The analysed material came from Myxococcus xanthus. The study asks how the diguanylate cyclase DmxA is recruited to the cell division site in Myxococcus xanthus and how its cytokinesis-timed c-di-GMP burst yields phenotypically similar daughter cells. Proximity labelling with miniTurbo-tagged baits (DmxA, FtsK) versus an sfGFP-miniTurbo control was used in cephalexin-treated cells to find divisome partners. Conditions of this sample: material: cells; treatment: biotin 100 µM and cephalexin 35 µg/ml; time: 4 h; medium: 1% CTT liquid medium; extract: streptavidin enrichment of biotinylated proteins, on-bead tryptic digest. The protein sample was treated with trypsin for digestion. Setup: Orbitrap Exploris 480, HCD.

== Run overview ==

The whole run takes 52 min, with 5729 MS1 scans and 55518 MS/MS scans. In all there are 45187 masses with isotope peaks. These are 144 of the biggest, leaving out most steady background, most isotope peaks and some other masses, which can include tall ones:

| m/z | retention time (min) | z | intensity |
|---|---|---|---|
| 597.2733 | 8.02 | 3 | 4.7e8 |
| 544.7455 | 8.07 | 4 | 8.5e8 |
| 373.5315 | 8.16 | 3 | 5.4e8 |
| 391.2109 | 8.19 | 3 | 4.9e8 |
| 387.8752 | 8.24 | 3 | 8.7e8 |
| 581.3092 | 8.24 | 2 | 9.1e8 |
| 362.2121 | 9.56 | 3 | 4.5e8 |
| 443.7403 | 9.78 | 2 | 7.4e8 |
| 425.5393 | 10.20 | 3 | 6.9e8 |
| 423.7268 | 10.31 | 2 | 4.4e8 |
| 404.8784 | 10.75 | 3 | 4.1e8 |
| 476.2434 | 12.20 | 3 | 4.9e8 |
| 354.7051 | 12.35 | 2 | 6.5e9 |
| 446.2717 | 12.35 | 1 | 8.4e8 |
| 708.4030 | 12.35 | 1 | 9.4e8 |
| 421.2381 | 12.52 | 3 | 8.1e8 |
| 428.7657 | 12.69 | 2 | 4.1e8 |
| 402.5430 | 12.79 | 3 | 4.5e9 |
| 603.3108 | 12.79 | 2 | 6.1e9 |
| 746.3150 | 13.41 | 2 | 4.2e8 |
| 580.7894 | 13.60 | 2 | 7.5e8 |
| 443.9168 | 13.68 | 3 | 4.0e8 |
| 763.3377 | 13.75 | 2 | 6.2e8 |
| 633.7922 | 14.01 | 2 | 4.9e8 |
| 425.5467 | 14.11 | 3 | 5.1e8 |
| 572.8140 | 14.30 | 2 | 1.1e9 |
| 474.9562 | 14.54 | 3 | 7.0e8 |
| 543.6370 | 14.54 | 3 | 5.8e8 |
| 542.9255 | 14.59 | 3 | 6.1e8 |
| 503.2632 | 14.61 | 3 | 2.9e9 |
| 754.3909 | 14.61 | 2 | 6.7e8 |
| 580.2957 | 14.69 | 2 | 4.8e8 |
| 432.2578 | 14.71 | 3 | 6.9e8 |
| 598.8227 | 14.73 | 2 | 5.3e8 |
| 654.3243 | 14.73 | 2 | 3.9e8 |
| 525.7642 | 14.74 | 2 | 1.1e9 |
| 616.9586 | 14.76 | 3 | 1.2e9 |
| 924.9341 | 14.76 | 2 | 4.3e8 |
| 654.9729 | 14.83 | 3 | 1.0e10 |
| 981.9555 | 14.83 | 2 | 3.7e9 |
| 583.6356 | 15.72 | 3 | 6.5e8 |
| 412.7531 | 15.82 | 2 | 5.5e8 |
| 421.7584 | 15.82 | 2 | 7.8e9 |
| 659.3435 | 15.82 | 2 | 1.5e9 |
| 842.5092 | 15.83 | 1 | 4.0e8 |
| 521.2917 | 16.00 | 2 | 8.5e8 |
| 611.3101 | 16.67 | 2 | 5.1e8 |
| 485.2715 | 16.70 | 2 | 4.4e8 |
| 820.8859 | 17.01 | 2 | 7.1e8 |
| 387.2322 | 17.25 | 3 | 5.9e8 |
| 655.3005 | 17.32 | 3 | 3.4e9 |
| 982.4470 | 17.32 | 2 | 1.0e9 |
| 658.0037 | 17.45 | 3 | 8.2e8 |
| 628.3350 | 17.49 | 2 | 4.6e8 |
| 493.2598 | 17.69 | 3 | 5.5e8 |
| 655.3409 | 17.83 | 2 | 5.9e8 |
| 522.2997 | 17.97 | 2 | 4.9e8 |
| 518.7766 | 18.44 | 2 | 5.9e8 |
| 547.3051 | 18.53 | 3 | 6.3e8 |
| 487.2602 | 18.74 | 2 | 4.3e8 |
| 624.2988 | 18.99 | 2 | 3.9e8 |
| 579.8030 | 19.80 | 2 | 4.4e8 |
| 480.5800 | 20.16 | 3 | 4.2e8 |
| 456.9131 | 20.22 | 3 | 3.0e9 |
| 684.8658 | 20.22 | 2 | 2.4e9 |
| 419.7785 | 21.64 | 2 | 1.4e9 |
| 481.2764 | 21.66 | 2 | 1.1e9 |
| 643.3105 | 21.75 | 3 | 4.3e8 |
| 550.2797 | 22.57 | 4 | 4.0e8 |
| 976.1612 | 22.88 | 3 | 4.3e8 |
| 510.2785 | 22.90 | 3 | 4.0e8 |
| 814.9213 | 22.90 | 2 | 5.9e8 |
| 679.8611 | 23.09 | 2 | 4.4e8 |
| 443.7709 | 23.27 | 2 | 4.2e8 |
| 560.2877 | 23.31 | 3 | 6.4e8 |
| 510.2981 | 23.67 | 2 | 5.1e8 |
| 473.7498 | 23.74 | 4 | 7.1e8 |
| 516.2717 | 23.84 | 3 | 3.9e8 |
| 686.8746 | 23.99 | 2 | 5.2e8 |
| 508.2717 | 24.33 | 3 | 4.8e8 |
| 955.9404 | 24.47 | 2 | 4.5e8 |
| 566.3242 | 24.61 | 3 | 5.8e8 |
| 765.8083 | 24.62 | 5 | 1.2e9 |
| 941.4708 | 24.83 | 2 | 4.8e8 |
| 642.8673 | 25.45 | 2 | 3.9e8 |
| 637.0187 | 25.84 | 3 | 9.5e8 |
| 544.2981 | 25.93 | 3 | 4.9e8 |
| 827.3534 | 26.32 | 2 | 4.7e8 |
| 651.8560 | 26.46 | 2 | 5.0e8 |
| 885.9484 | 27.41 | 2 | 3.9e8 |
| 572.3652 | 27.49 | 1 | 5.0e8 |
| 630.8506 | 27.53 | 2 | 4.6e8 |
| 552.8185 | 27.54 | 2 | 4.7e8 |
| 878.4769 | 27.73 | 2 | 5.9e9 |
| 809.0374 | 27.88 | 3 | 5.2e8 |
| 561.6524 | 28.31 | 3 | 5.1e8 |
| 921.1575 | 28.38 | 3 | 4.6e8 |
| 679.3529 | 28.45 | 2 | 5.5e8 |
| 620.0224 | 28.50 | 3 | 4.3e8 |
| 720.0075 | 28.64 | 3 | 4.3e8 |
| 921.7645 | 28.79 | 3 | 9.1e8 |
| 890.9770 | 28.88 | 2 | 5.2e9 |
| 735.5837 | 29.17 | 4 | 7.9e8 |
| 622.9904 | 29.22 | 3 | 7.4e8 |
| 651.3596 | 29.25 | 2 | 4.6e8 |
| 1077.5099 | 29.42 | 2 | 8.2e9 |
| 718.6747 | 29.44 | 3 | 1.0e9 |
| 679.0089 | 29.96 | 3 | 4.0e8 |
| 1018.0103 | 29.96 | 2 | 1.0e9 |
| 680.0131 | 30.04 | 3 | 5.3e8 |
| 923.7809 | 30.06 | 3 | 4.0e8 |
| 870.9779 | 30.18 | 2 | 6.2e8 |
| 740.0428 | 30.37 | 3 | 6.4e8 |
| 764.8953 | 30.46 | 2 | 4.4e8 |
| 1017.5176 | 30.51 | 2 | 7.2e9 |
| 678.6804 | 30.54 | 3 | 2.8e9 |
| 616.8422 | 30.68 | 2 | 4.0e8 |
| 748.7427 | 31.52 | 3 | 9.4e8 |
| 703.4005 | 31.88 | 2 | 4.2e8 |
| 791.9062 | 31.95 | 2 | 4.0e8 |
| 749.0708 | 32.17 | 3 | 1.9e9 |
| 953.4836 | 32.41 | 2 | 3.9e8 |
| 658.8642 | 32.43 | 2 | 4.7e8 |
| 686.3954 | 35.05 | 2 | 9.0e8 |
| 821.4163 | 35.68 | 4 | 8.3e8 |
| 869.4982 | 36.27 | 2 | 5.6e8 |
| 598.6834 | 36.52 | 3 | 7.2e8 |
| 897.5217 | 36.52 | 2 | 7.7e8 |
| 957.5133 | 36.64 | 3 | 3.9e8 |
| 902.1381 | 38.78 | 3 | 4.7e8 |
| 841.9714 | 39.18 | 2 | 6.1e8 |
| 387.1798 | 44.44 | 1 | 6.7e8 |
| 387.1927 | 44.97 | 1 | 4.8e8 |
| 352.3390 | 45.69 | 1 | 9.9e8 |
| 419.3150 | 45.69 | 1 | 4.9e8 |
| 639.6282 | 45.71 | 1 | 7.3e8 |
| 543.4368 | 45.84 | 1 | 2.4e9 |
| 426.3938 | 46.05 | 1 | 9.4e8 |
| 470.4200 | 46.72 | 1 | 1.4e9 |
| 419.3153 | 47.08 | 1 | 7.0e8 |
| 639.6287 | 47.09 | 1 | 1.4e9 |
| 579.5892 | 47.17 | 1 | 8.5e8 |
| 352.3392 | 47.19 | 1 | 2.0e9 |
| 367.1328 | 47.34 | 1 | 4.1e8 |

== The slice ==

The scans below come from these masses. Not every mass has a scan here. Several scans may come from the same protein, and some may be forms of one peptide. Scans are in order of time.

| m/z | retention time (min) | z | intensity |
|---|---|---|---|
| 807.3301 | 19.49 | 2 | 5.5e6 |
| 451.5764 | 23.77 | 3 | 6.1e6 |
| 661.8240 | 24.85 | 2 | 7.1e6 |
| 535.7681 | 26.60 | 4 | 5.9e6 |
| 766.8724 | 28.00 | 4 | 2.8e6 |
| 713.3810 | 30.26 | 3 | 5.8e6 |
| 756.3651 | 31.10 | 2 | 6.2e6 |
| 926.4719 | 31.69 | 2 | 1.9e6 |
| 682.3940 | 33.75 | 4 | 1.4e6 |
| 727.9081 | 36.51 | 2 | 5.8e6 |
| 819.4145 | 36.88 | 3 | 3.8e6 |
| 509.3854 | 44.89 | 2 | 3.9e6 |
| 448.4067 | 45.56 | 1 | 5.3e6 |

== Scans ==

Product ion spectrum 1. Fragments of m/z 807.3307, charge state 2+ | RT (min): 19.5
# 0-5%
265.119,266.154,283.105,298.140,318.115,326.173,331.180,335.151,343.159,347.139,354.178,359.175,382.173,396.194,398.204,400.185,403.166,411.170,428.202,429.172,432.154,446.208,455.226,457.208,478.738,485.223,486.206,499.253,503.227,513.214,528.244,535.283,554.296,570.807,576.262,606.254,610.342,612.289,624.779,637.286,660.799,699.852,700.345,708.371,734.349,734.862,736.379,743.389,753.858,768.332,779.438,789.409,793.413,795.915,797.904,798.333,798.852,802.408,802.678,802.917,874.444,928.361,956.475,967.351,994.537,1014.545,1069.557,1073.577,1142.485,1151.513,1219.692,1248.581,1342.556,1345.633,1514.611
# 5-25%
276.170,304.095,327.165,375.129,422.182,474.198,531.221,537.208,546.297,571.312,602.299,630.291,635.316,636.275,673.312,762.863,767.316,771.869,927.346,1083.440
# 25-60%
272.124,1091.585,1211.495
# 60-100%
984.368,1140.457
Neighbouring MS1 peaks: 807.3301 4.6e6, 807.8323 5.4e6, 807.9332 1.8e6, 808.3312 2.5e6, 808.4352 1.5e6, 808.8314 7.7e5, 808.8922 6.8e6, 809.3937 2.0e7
Annotation:
335.151: y2 +C(cam)R
422.182: y3 +S
537.208: y4 +D
636.275: y5 +V
767.316: y6 +M
927.346: y7 +C(cam)
984.368: y8 +G
1083.440: y9 +V
1140.457: y10 +G
1211.495: y11 +A
606.254: y11++
272.124: b3 +VGD
403.166: b4 +M
474.198: b5 +A
531.221: b6 +G
630.291: b7 +V
967.351: y8-NH3
513.214: b6-H2O
612.289: b7-H2O
446.208: a5
503.227: a6
602.299: a7
798.333: parent-H2O++
304.095: GDM internal
359.175: MAGV internal
Candidate sequences: {"VGDMAGVGC(cam)MVDSC(cam)R": "99%"}

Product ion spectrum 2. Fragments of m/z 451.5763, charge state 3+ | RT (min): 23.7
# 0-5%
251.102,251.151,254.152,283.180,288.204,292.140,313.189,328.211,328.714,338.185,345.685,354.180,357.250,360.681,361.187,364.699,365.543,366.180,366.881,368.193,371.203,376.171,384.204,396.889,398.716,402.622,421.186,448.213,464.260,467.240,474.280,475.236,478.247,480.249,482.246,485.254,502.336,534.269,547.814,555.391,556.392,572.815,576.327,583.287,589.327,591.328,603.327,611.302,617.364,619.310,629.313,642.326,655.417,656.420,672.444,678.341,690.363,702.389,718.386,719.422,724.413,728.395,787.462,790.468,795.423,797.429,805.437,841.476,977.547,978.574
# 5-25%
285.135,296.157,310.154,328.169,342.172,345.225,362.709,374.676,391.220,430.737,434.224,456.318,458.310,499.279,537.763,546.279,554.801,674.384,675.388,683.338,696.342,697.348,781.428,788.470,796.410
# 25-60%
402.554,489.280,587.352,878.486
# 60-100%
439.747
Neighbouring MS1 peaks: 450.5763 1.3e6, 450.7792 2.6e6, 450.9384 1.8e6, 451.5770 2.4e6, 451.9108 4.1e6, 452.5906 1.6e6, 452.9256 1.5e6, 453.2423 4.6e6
Annotation:
345.225: y3 +IGR
458.310: y4 +I
587.352: y5 +E
724.413: y6 +H
362.709: y6++
781.428: y7 +G
391.220: y7++
878.486: y8 +P
439.747: y8++
977.547: y9 +V
489.280: y9++
554.801: y10++ +M
603.327: y11++ +P
402.554: y11+++
376.171: b3 +FPM
475.236: b4 +V
629.313: b6 +PG
448.213: b8++ +HE
430.737: y8-H2O++
611.302: b6-H2O
254.152: VPG internal
292.140: PGH internal
328.169: PMV internal
421.186: PGHE internal
482.246: PMVPG internal
534.269: PGHEI internal
Candidate sequences: {"FPMVPGHEIIGR": "99%"}
Likely interfering peptide: FHVTPGGVVVIPK (3+), giving b2 285.135, y3 357.250, b3 384.204, y4 456.318, b4 485.254, y5 555.391

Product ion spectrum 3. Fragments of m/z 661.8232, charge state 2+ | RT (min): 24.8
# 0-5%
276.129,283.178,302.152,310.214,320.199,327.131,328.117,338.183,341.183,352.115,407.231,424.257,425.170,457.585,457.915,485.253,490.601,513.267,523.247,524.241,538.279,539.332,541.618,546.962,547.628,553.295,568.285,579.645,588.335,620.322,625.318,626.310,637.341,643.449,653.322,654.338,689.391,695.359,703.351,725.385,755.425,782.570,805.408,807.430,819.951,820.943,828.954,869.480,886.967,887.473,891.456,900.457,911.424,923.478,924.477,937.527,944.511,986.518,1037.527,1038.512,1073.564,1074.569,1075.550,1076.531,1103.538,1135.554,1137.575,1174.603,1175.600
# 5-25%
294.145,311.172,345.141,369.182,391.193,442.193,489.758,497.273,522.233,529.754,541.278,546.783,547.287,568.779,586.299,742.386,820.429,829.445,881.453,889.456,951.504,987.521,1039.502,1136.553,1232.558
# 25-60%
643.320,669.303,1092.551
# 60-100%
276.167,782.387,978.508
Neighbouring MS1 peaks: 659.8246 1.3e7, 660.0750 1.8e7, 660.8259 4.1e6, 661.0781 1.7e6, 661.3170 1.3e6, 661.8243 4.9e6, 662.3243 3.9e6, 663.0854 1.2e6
Annotation:
276.167: y2 +TR
391.193: y3 +D
522.233: y4 +M
669.303: y5 +F
782.387: y6 +L
881.453: y7 +V
978.508: y8 +P
489.758: y8++
1092.551: y9 +N
546.783: y9++
345.141: b3 +TEN
442.193: b4 +P
327.131: b3-H2O
328.117: b3-NH3
425.170: b4-NH3
523.247: b5-H2O
524.241: b5-NH3
310.214: PVL internal
311.172: NPV internal
424.257: NPVL internal
703.351: PVLFMD internal
547.287: y9++ isotope
Candidate sequences: {"TENPVLFMDTR": "99%"}

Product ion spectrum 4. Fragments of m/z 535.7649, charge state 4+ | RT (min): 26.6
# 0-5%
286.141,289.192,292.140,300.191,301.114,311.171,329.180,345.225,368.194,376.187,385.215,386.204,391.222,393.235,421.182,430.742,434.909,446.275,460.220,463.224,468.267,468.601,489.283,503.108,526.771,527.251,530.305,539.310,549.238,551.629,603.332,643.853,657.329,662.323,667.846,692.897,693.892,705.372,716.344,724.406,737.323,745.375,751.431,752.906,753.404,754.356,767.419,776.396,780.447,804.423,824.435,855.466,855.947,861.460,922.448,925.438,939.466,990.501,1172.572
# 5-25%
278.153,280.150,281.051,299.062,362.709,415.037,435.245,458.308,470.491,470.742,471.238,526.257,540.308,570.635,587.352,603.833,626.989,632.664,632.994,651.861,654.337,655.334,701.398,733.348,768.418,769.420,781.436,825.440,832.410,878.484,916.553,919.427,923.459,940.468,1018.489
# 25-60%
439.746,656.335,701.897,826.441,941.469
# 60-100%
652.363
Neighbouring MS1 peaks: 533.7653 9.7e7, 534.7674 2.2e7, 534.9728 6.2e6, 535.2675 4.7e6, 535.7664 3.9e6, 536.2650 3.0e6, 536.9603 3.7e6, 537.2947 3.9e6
Against scan 2, the neutral mass is about 787.32 Da heavier. Shared peaks include that scan's y6, y6++, y7, y7++, y8, y8++, y9++ and y11++.
Annotation:
345.225: y3 +IGR
458.308: y4 +I
587.352: y5 +E
724.406: y6 +H
362.709: y6++
781.436: y7 +G
391.222: y7++
878.484: y8 +P
439.746: y8++
489.283: y9++ +V
603.332: y11++ +PM
551.629: y15+++
855.466: y16++ +G
570.635: y16+++
632.664: y17+++ +W
861.460: y8-NH3
430.742: y8-H2O++
667.846: y12-H2O++
939.466: y17-H2O++
632.994: y17+++ isotope
Candidate sequences: {"DEWGGSRFPMVPGHEIIGR": "99%"}

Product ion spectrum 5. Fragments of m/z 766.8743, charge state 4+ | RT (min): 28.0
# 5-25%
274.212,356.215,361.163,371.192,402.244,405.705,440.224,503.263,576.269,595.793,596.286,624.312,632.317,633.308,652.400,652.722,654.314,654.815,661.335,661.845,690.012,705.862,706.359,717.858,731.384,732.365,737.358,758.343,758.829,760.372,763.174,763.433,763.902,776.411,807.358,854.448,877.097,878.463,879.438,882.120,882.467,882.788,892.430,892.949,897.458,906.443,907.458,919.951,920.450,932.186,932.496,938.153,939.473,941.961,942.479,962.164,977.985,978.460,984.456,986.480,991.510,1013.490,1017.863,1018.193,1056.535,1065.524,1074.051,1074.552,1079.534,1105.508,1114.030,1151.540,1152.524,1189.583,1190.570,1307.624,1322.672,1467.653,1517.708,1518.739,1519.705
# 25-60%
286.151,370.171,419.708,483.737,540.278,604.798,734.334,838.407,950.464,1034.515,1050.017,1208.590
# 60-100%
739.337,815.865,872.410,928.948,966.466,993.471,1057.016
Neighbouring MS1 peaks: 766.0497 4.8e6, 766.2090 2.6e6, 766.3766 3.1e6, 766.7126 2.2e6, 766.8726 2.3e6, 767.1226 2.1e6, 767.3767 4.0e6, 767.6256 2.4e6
Annotation:
402.244: y3 +QVR
652.400: y5 +LH
854.448: y7 +SD
991.510: y8 +H
1151.540: y9 +C(cam)
576.269: y9++
1307.624: y11 +GV
654.314: y11++
1467.653: y12 +C(cam)
734.334: y12++
815.865: y13++ +Y
872.410: y14++ +L
928.948: y15++ +I
993.471: y16++ +E
1050.017: y17++ +I
1114.030: y18++ +Q
286.151: b2 +RE
440.224: b4 +PG
624.312: b6 +PS
739.337: b7 +D
370.171: b7++
838.407: b8 +V
419.708: b8++
966.466: b9 +Q
483.737: b9++
1079.534: b10 +I
540.278: b10++
1208.590: b11 +E
604.798: b11++
661.335: b12++ +I
879.438: b15++ +LYC(cam)
807.358: y13-NH3++
919.951: y15-H2O++
920.450: y15-NH3++
984.456: y16-H2O++
361.163: b7-H2O++
1190.570: b11-H2O
595.793: b11-H2O++
596.286: b11-NH3++
356.215: IEI internal
371.192: QIE internal
654.815: y11++ isotope
Candidate sequences: {"REPGPSDVQIEILYC(cam)GVC(cam)HSDLHQVR": "99%"}

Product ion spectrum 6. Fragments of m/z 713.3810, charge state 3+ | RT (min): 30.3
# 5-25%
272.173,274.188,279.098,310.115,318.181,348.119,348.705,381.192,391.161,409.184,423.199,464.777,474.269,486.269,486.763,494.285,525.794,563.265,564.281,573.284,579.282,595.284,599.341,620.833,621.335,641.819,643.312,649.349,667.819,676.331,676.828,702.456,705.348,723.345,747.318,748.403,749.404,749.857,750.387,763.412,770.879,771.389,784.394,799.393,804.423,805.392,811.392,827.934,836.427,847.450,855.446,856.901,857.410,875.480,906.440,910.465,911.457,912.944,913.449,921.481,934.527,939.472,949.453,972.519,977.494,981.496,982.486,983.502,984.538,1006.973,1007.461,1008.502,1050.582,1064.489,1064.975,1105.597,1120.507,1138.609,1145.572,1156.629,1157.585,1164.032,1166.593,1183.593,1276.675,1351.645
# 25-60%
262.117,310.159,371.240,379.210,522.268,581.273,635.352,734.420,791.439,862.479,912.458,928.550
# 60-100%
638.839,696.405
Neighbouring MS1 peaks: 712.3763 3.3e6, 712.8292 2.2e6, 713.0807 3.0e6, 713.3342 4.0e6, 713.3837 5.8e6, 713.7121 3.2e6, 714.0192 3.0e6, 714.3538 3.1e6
Annotation:
272.173: y2 +RP
371.240: y3 +V
486.269: y4 +D
696.405: y6 +PL
348.705: y6++
1050.582: y7 +K(bio)
525.794: y7++
1276.675: y9 +PE
638.839: y9++
310.115: b3 +DGH
423.199: b4 +L
522.268: b5 +V
635.352: b6 +L
318.181: b6++
734.420: b7 +V
791.439: b8 +G
862.479: b9 +A
563.265: PEK(bio)-H2O internal
581.273: PEK(bio) internal
906.440: PEK(bio)PLD internal
Candidate sequences: {"DGHLVLVGAPEK(bio)PLDVRP": "90%"}

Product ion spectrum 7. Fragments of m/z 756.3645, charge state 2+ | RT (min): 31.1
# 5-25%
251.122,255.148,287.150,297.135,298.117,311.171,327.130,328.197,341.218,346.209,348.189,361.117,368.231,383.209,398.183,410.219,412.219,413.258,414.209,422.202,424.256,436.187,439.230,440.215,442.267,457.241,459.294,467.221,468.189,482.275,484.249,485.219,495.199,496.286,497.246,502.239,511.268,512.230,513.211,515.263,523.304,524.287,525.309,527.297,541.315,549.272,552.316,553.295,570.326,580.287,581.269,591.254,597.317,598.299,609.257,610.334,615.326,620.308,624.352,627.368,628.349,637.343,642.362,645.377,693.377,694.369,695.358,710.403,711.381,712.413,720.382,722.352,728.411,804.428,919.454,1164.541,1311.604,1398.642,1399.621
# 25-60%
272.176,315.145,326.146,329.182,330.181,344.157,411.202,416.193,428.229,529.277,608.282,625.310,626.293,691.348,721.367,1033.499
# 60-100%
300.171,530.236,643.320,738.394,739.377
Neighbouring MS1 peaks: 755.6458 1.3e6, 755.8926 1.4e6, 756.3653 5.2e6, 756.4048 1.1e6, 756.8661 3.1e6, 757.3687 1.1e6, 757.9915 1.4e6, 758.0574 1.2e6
Annotation:
436.187: y3 +C(cam)EK
549.272: y4 +L
620.308: y5 +A
691.348: y6 +A
804.428: y7 +I
919.454: y8 +D
1033.499: y9 +N
1164.541: y10 +M
1311.604: y11 +F
1398.642: y12 +S
348.189: b3 +ISF
330.181: b3-H2O
Candidate sequences: {"ISFMNDIAALC(cam)EK": "90%"}

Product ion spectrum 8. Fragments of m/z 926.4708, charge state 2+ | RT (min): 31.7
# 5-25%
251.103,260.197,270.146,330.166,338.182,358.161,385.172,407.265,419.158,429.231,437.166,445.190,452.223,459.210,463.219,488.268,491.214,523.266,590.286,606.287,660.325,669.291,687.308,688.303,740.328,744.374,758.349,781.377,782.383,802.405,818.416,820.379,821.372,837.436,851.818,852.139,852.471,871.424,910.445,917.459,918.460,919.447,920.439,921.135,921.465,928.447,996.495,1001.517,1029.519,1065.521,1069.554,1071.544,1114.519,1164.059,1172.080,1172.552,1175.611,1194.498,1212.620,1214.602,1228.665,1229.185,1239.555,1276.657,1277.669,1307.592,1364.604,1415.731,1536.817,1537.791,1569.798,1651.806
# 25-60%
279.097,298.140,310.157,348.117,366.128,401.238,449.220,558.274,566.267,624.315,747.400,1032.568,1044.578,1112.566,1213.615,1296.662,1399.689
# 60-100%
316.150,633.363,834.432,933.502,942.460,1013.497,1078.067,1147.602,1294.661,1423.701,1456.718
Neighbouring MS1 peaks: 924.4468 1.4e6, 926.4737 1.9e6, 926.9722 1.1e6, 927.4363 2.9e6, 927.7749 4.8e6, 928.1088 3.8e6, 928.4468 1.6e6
Annotation:
260.197: y2 +LK
407.265: y3 +F
633.363: y5 +PE
747.400: y6 +N
834.432: y7 +S
933.502: y8 +V
1032.568: y9 +V
1147.602: y10 +D
1294.661: y11 +F
1423.701: y12 +E
1536.817: y13 +I
1651.806: y14 +D
316.150: b3 +VTD
429.231: b4 +I
558.274: b5 +E
820.379: b7 +FD
919.447: b8 +V
1276.657: y11-H2O
298.140: b3-H2O
401.238: a4
917.459: parent-H2O++
330.166: TDI internal
358.161: DIE internal
459.210: TDIE internal
491.214: EFDV internal
1277.669: y11-H2O isotope
Candidate sequences: {"VTDIEFDVVSNPEFLK": "99%"}

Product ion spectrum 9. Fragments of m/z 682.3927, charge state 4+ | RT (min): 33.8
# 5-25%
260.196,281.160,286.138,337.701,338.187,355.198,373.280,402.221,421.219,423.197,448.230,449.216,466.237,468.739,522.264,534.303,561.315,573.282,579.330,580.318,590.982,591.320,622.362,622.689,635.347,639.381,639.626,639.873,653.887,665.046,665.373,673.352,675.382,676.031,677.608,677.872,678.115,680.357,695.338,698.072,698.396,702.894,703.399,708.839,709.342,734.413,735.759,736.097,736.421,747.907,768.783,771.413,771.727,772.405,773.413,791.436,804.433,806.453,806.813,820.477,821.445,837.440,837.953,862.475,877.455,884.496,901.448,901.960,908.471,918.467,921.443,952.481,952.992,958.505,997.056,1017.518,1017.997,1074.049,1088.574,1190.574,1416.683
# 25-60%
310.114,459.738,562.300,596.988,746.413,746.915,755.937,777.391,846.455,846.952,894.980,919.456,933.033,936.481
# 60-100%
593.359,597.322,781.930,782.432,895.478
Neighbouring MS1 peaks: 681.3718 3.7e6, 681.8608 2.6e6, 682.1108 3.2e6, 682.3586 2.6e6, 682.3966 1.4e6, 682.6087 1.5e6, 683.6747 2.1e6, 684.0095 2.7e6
Compared with scan 6, the neutral mass is about 588.42 Da heavier. The peaks in common include that scan's b3, b4, b5, b6, b7, b8 and b9. Shifted by that mass, divided by the ion's charge: scan 6's y9++ to 933.033 (y16++ here).
Annotation:
593.359: y10++
755.937: y13++ +PLD
884.496: y15++ +EK
933.033: y16++ +P
622.362: y16+++
997.056: y18++ +GA
665.046: y18+++
698.072: y19+++ +V
735.759: y20+++ +L
768.783: y21+++ +V
310.114: b3 +DGH
423.197: b4 +L
522.264: b5 +V
635.347: b6 +L
734.413: b7 +V
791.436: b8 +G
862.475: b9 +A
1088.574: b11 +PE
771.413: b15++
698.396: y12-H2O++
355.198: PEK internal
680.357: PEKPLD internal
736.097: y20+++ isotope
Candidate sequences: {"DGHLVLVGAPEKPLDVRPFSLIPTR": "90%"}
Likely interfering peptide: QLSHILEDPEASSNDRFVALELLK (4+), giving y2 260.196, y3 373.280, b4 466.237, b7 821.445, b8 936.481

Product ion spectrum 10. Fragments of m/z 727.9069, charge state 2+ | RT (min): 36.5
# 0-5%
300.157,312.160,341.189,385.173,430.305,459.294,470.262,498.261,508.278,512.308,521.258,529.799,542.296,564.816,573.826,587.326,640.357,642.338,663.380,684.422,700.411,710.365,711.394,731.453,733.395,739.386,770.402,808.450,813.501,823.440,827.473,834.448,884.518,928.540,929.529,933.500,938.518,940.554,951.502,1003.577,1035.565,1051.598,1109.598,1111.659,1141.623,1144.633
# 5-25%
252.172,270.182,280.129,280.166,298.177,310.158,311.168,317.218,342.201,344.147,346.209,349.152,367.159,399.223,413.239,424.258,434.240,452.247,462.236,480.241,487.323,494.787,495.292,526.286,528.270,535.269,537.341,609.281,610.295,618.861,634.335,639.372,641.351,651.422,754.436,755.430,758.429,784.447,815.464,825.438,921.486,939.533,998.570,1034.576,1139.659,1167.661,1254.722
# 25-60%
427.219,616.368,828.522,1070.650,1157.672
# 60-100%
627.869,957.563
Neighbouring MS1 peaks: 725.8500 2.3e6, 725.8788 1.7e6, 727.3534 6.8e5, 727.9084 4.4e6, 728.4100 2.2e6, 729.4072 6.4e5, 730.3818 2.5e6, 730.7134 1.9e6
Annotation:
317.218: y3 +IGK
430.305: y4 +L
487.323: y5 +G
616.368: y6 +E
828.522: y8 +VI
957.563: y9 +E
1070.650: y10 +I
1157.672: y11 +S
1254.722: y12 +P
627.869: y12++
663.380: y13++ +A
385.173: b4
498.261: b5 +I
1139.659: y11-H2O
618.861: y12-H2O++
280.129: b3-H2O
367.159: b4-H2O
480.241: b5-H2O
609.281: b6-H2O
470.262: a5
280.166: PSI-H2O internal
298.177: PSI internal
300.157: IEG internal
342.201: IEV internal
399.223: VIEG internal
413.239: IEGL internal
427.219: PSIE internal
526.286: PSIEV internal
639.372: PSIEVI internal
Candidate sequences: {"EAPSIEVIEGLIGK": "99%"}

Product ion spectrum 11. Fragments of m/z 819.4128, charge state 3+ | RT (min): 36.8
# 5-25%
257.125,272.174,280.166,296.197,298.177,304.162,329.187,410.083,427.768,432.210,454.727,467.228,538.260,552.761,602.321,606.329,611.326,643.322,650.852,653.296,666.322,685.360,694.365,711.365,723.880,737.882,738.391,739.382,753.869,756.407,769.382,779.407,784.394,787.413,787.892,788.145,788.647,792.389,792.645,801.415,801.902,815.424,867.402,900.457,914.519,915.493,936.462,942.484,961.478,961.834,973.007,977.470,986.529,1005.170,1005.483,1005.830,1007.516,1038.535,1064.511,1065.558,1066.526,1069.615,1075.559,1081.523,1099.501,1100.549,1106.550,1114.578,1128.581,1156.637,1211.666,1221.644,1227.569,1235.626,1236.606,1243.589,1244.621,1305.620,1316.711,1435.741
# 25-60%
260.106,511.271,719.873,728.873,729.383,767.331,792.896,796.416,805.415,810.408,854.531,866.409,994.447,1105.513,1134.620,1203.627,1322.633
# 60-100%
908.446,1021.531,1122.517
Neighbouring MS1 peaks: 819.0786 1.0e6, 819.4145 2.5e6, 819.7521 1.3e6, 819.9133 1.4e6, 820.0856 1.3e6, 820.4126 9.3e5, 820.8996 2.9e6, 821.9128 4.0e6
Annotation:
304.162: y2 +ER
467.228: y3 +Y
538.260: y4 +A
653.296: y5 +D
767.331: y6 +N
866.409: y7 +V
994.447: y8 +Q
1122.517: y9 +Q
1322.633: y11 +SI
1435.741: y12 +I
666.322: b6
779.407: b7 +I
908.446: b8 +E
454.727: b8++
1021.531: b9 +L
511.271: b9++
1134.620: b10 +I
1221.644: b11 +S
611.326: b11++
552.761: y9-H2O++
1305.620: y11-NH3
1203.627: b11-H2O
602.321: b11-H2O++
1316.711: b12-H2O
787.413: b14-NH3++
Candidate sequences: {"HNIVSDIELISIQQVNDAYER": "90%"}

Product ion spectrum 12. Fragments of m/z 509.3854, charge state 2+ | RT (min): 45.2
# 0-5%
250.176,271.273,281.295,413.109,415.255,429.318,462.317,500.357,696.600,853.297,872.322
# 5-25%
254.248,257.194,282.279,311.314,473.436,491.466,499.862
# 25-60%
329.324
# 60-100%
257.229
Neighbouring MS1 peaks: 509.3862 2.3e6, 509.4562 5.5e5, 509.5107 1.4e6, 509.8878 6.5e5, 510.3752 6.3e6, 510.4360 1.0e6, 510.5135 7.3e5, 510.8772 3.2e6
Annotation: no assignments
Candidate sequences: unknown

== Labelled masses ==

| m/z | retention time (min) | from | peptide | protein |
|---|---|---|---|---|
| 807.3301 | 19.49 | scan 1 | VGDMAGVGC(cam)MVDSC(cam)R | Alcohol dehydrogenase (Q8KRC3) |
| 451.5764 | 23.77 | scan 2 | FPMVPGHEIIGR | Alcohol dehydrogenase (Q8KRC3) |
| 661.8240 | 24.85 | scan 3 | TENPVLFMDTR | UDP-glucose 6-dehydrogenase (Q1DDG4) |
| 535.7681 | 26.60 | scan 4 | DEWGGSRFPMVPGHEIIGR | Alcohol dehydrogenase (Q8KRC3) |
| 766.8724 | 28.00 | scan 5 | REPGPSDVQIEILYC(cam)GVC(cam)HSDLHQVR | Alcohol dehydrogenase (Q8KRC3) |
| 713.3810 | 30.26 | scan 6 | DGHLVLVGAPEK(bio)PLDVRP | Alcohol dehydrogenase (Q8KRC3) |
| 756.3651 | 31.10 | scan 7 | ISFMNDIAALC(cam)EK | UDP-glucose 6-dehydrogenase (Q1DDG4) |
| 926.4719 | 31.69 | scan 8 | VTDIEFDVVSNPEFLK | UDP-glucose 6-dehydrogenase (Q1DDG4) |
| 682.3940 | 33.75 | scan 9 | DGHLVLVGAPEKPLDVRPFSLIPTR | Alcohol dehydrogenase (Q8KRC3) |
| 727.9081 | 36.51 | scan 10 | EAPSIEVIEGLIGK | UDP-glucose 6-dehydrogenase (Q1DDG4) |
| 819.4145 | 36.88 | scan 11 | HNIVSDIELISIQQVNDAYER | Alcohol dehydrogenase (Q8KRC3) |
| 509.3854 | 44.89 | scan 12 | unlabelled | - |
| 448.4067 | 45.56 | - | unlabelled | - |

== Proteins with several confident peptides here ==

- Scans 1, 2, 4, 5, 6, 9 and 11: 7 peptides of Alcohol dehydrogenase (Q8KRC3). These scans cover residues 24-68, 81-95, 262-286 and 310-330 of its 349 residues.
- Scans 3, 7, 8 and 10: 4 peptides of UDP-glucose 6-dehydrogenase (MXAN_1048, Q1DDG4). These scans cover residues 137-152, 189-199, 216-228 and 329-342 of its 432 residues.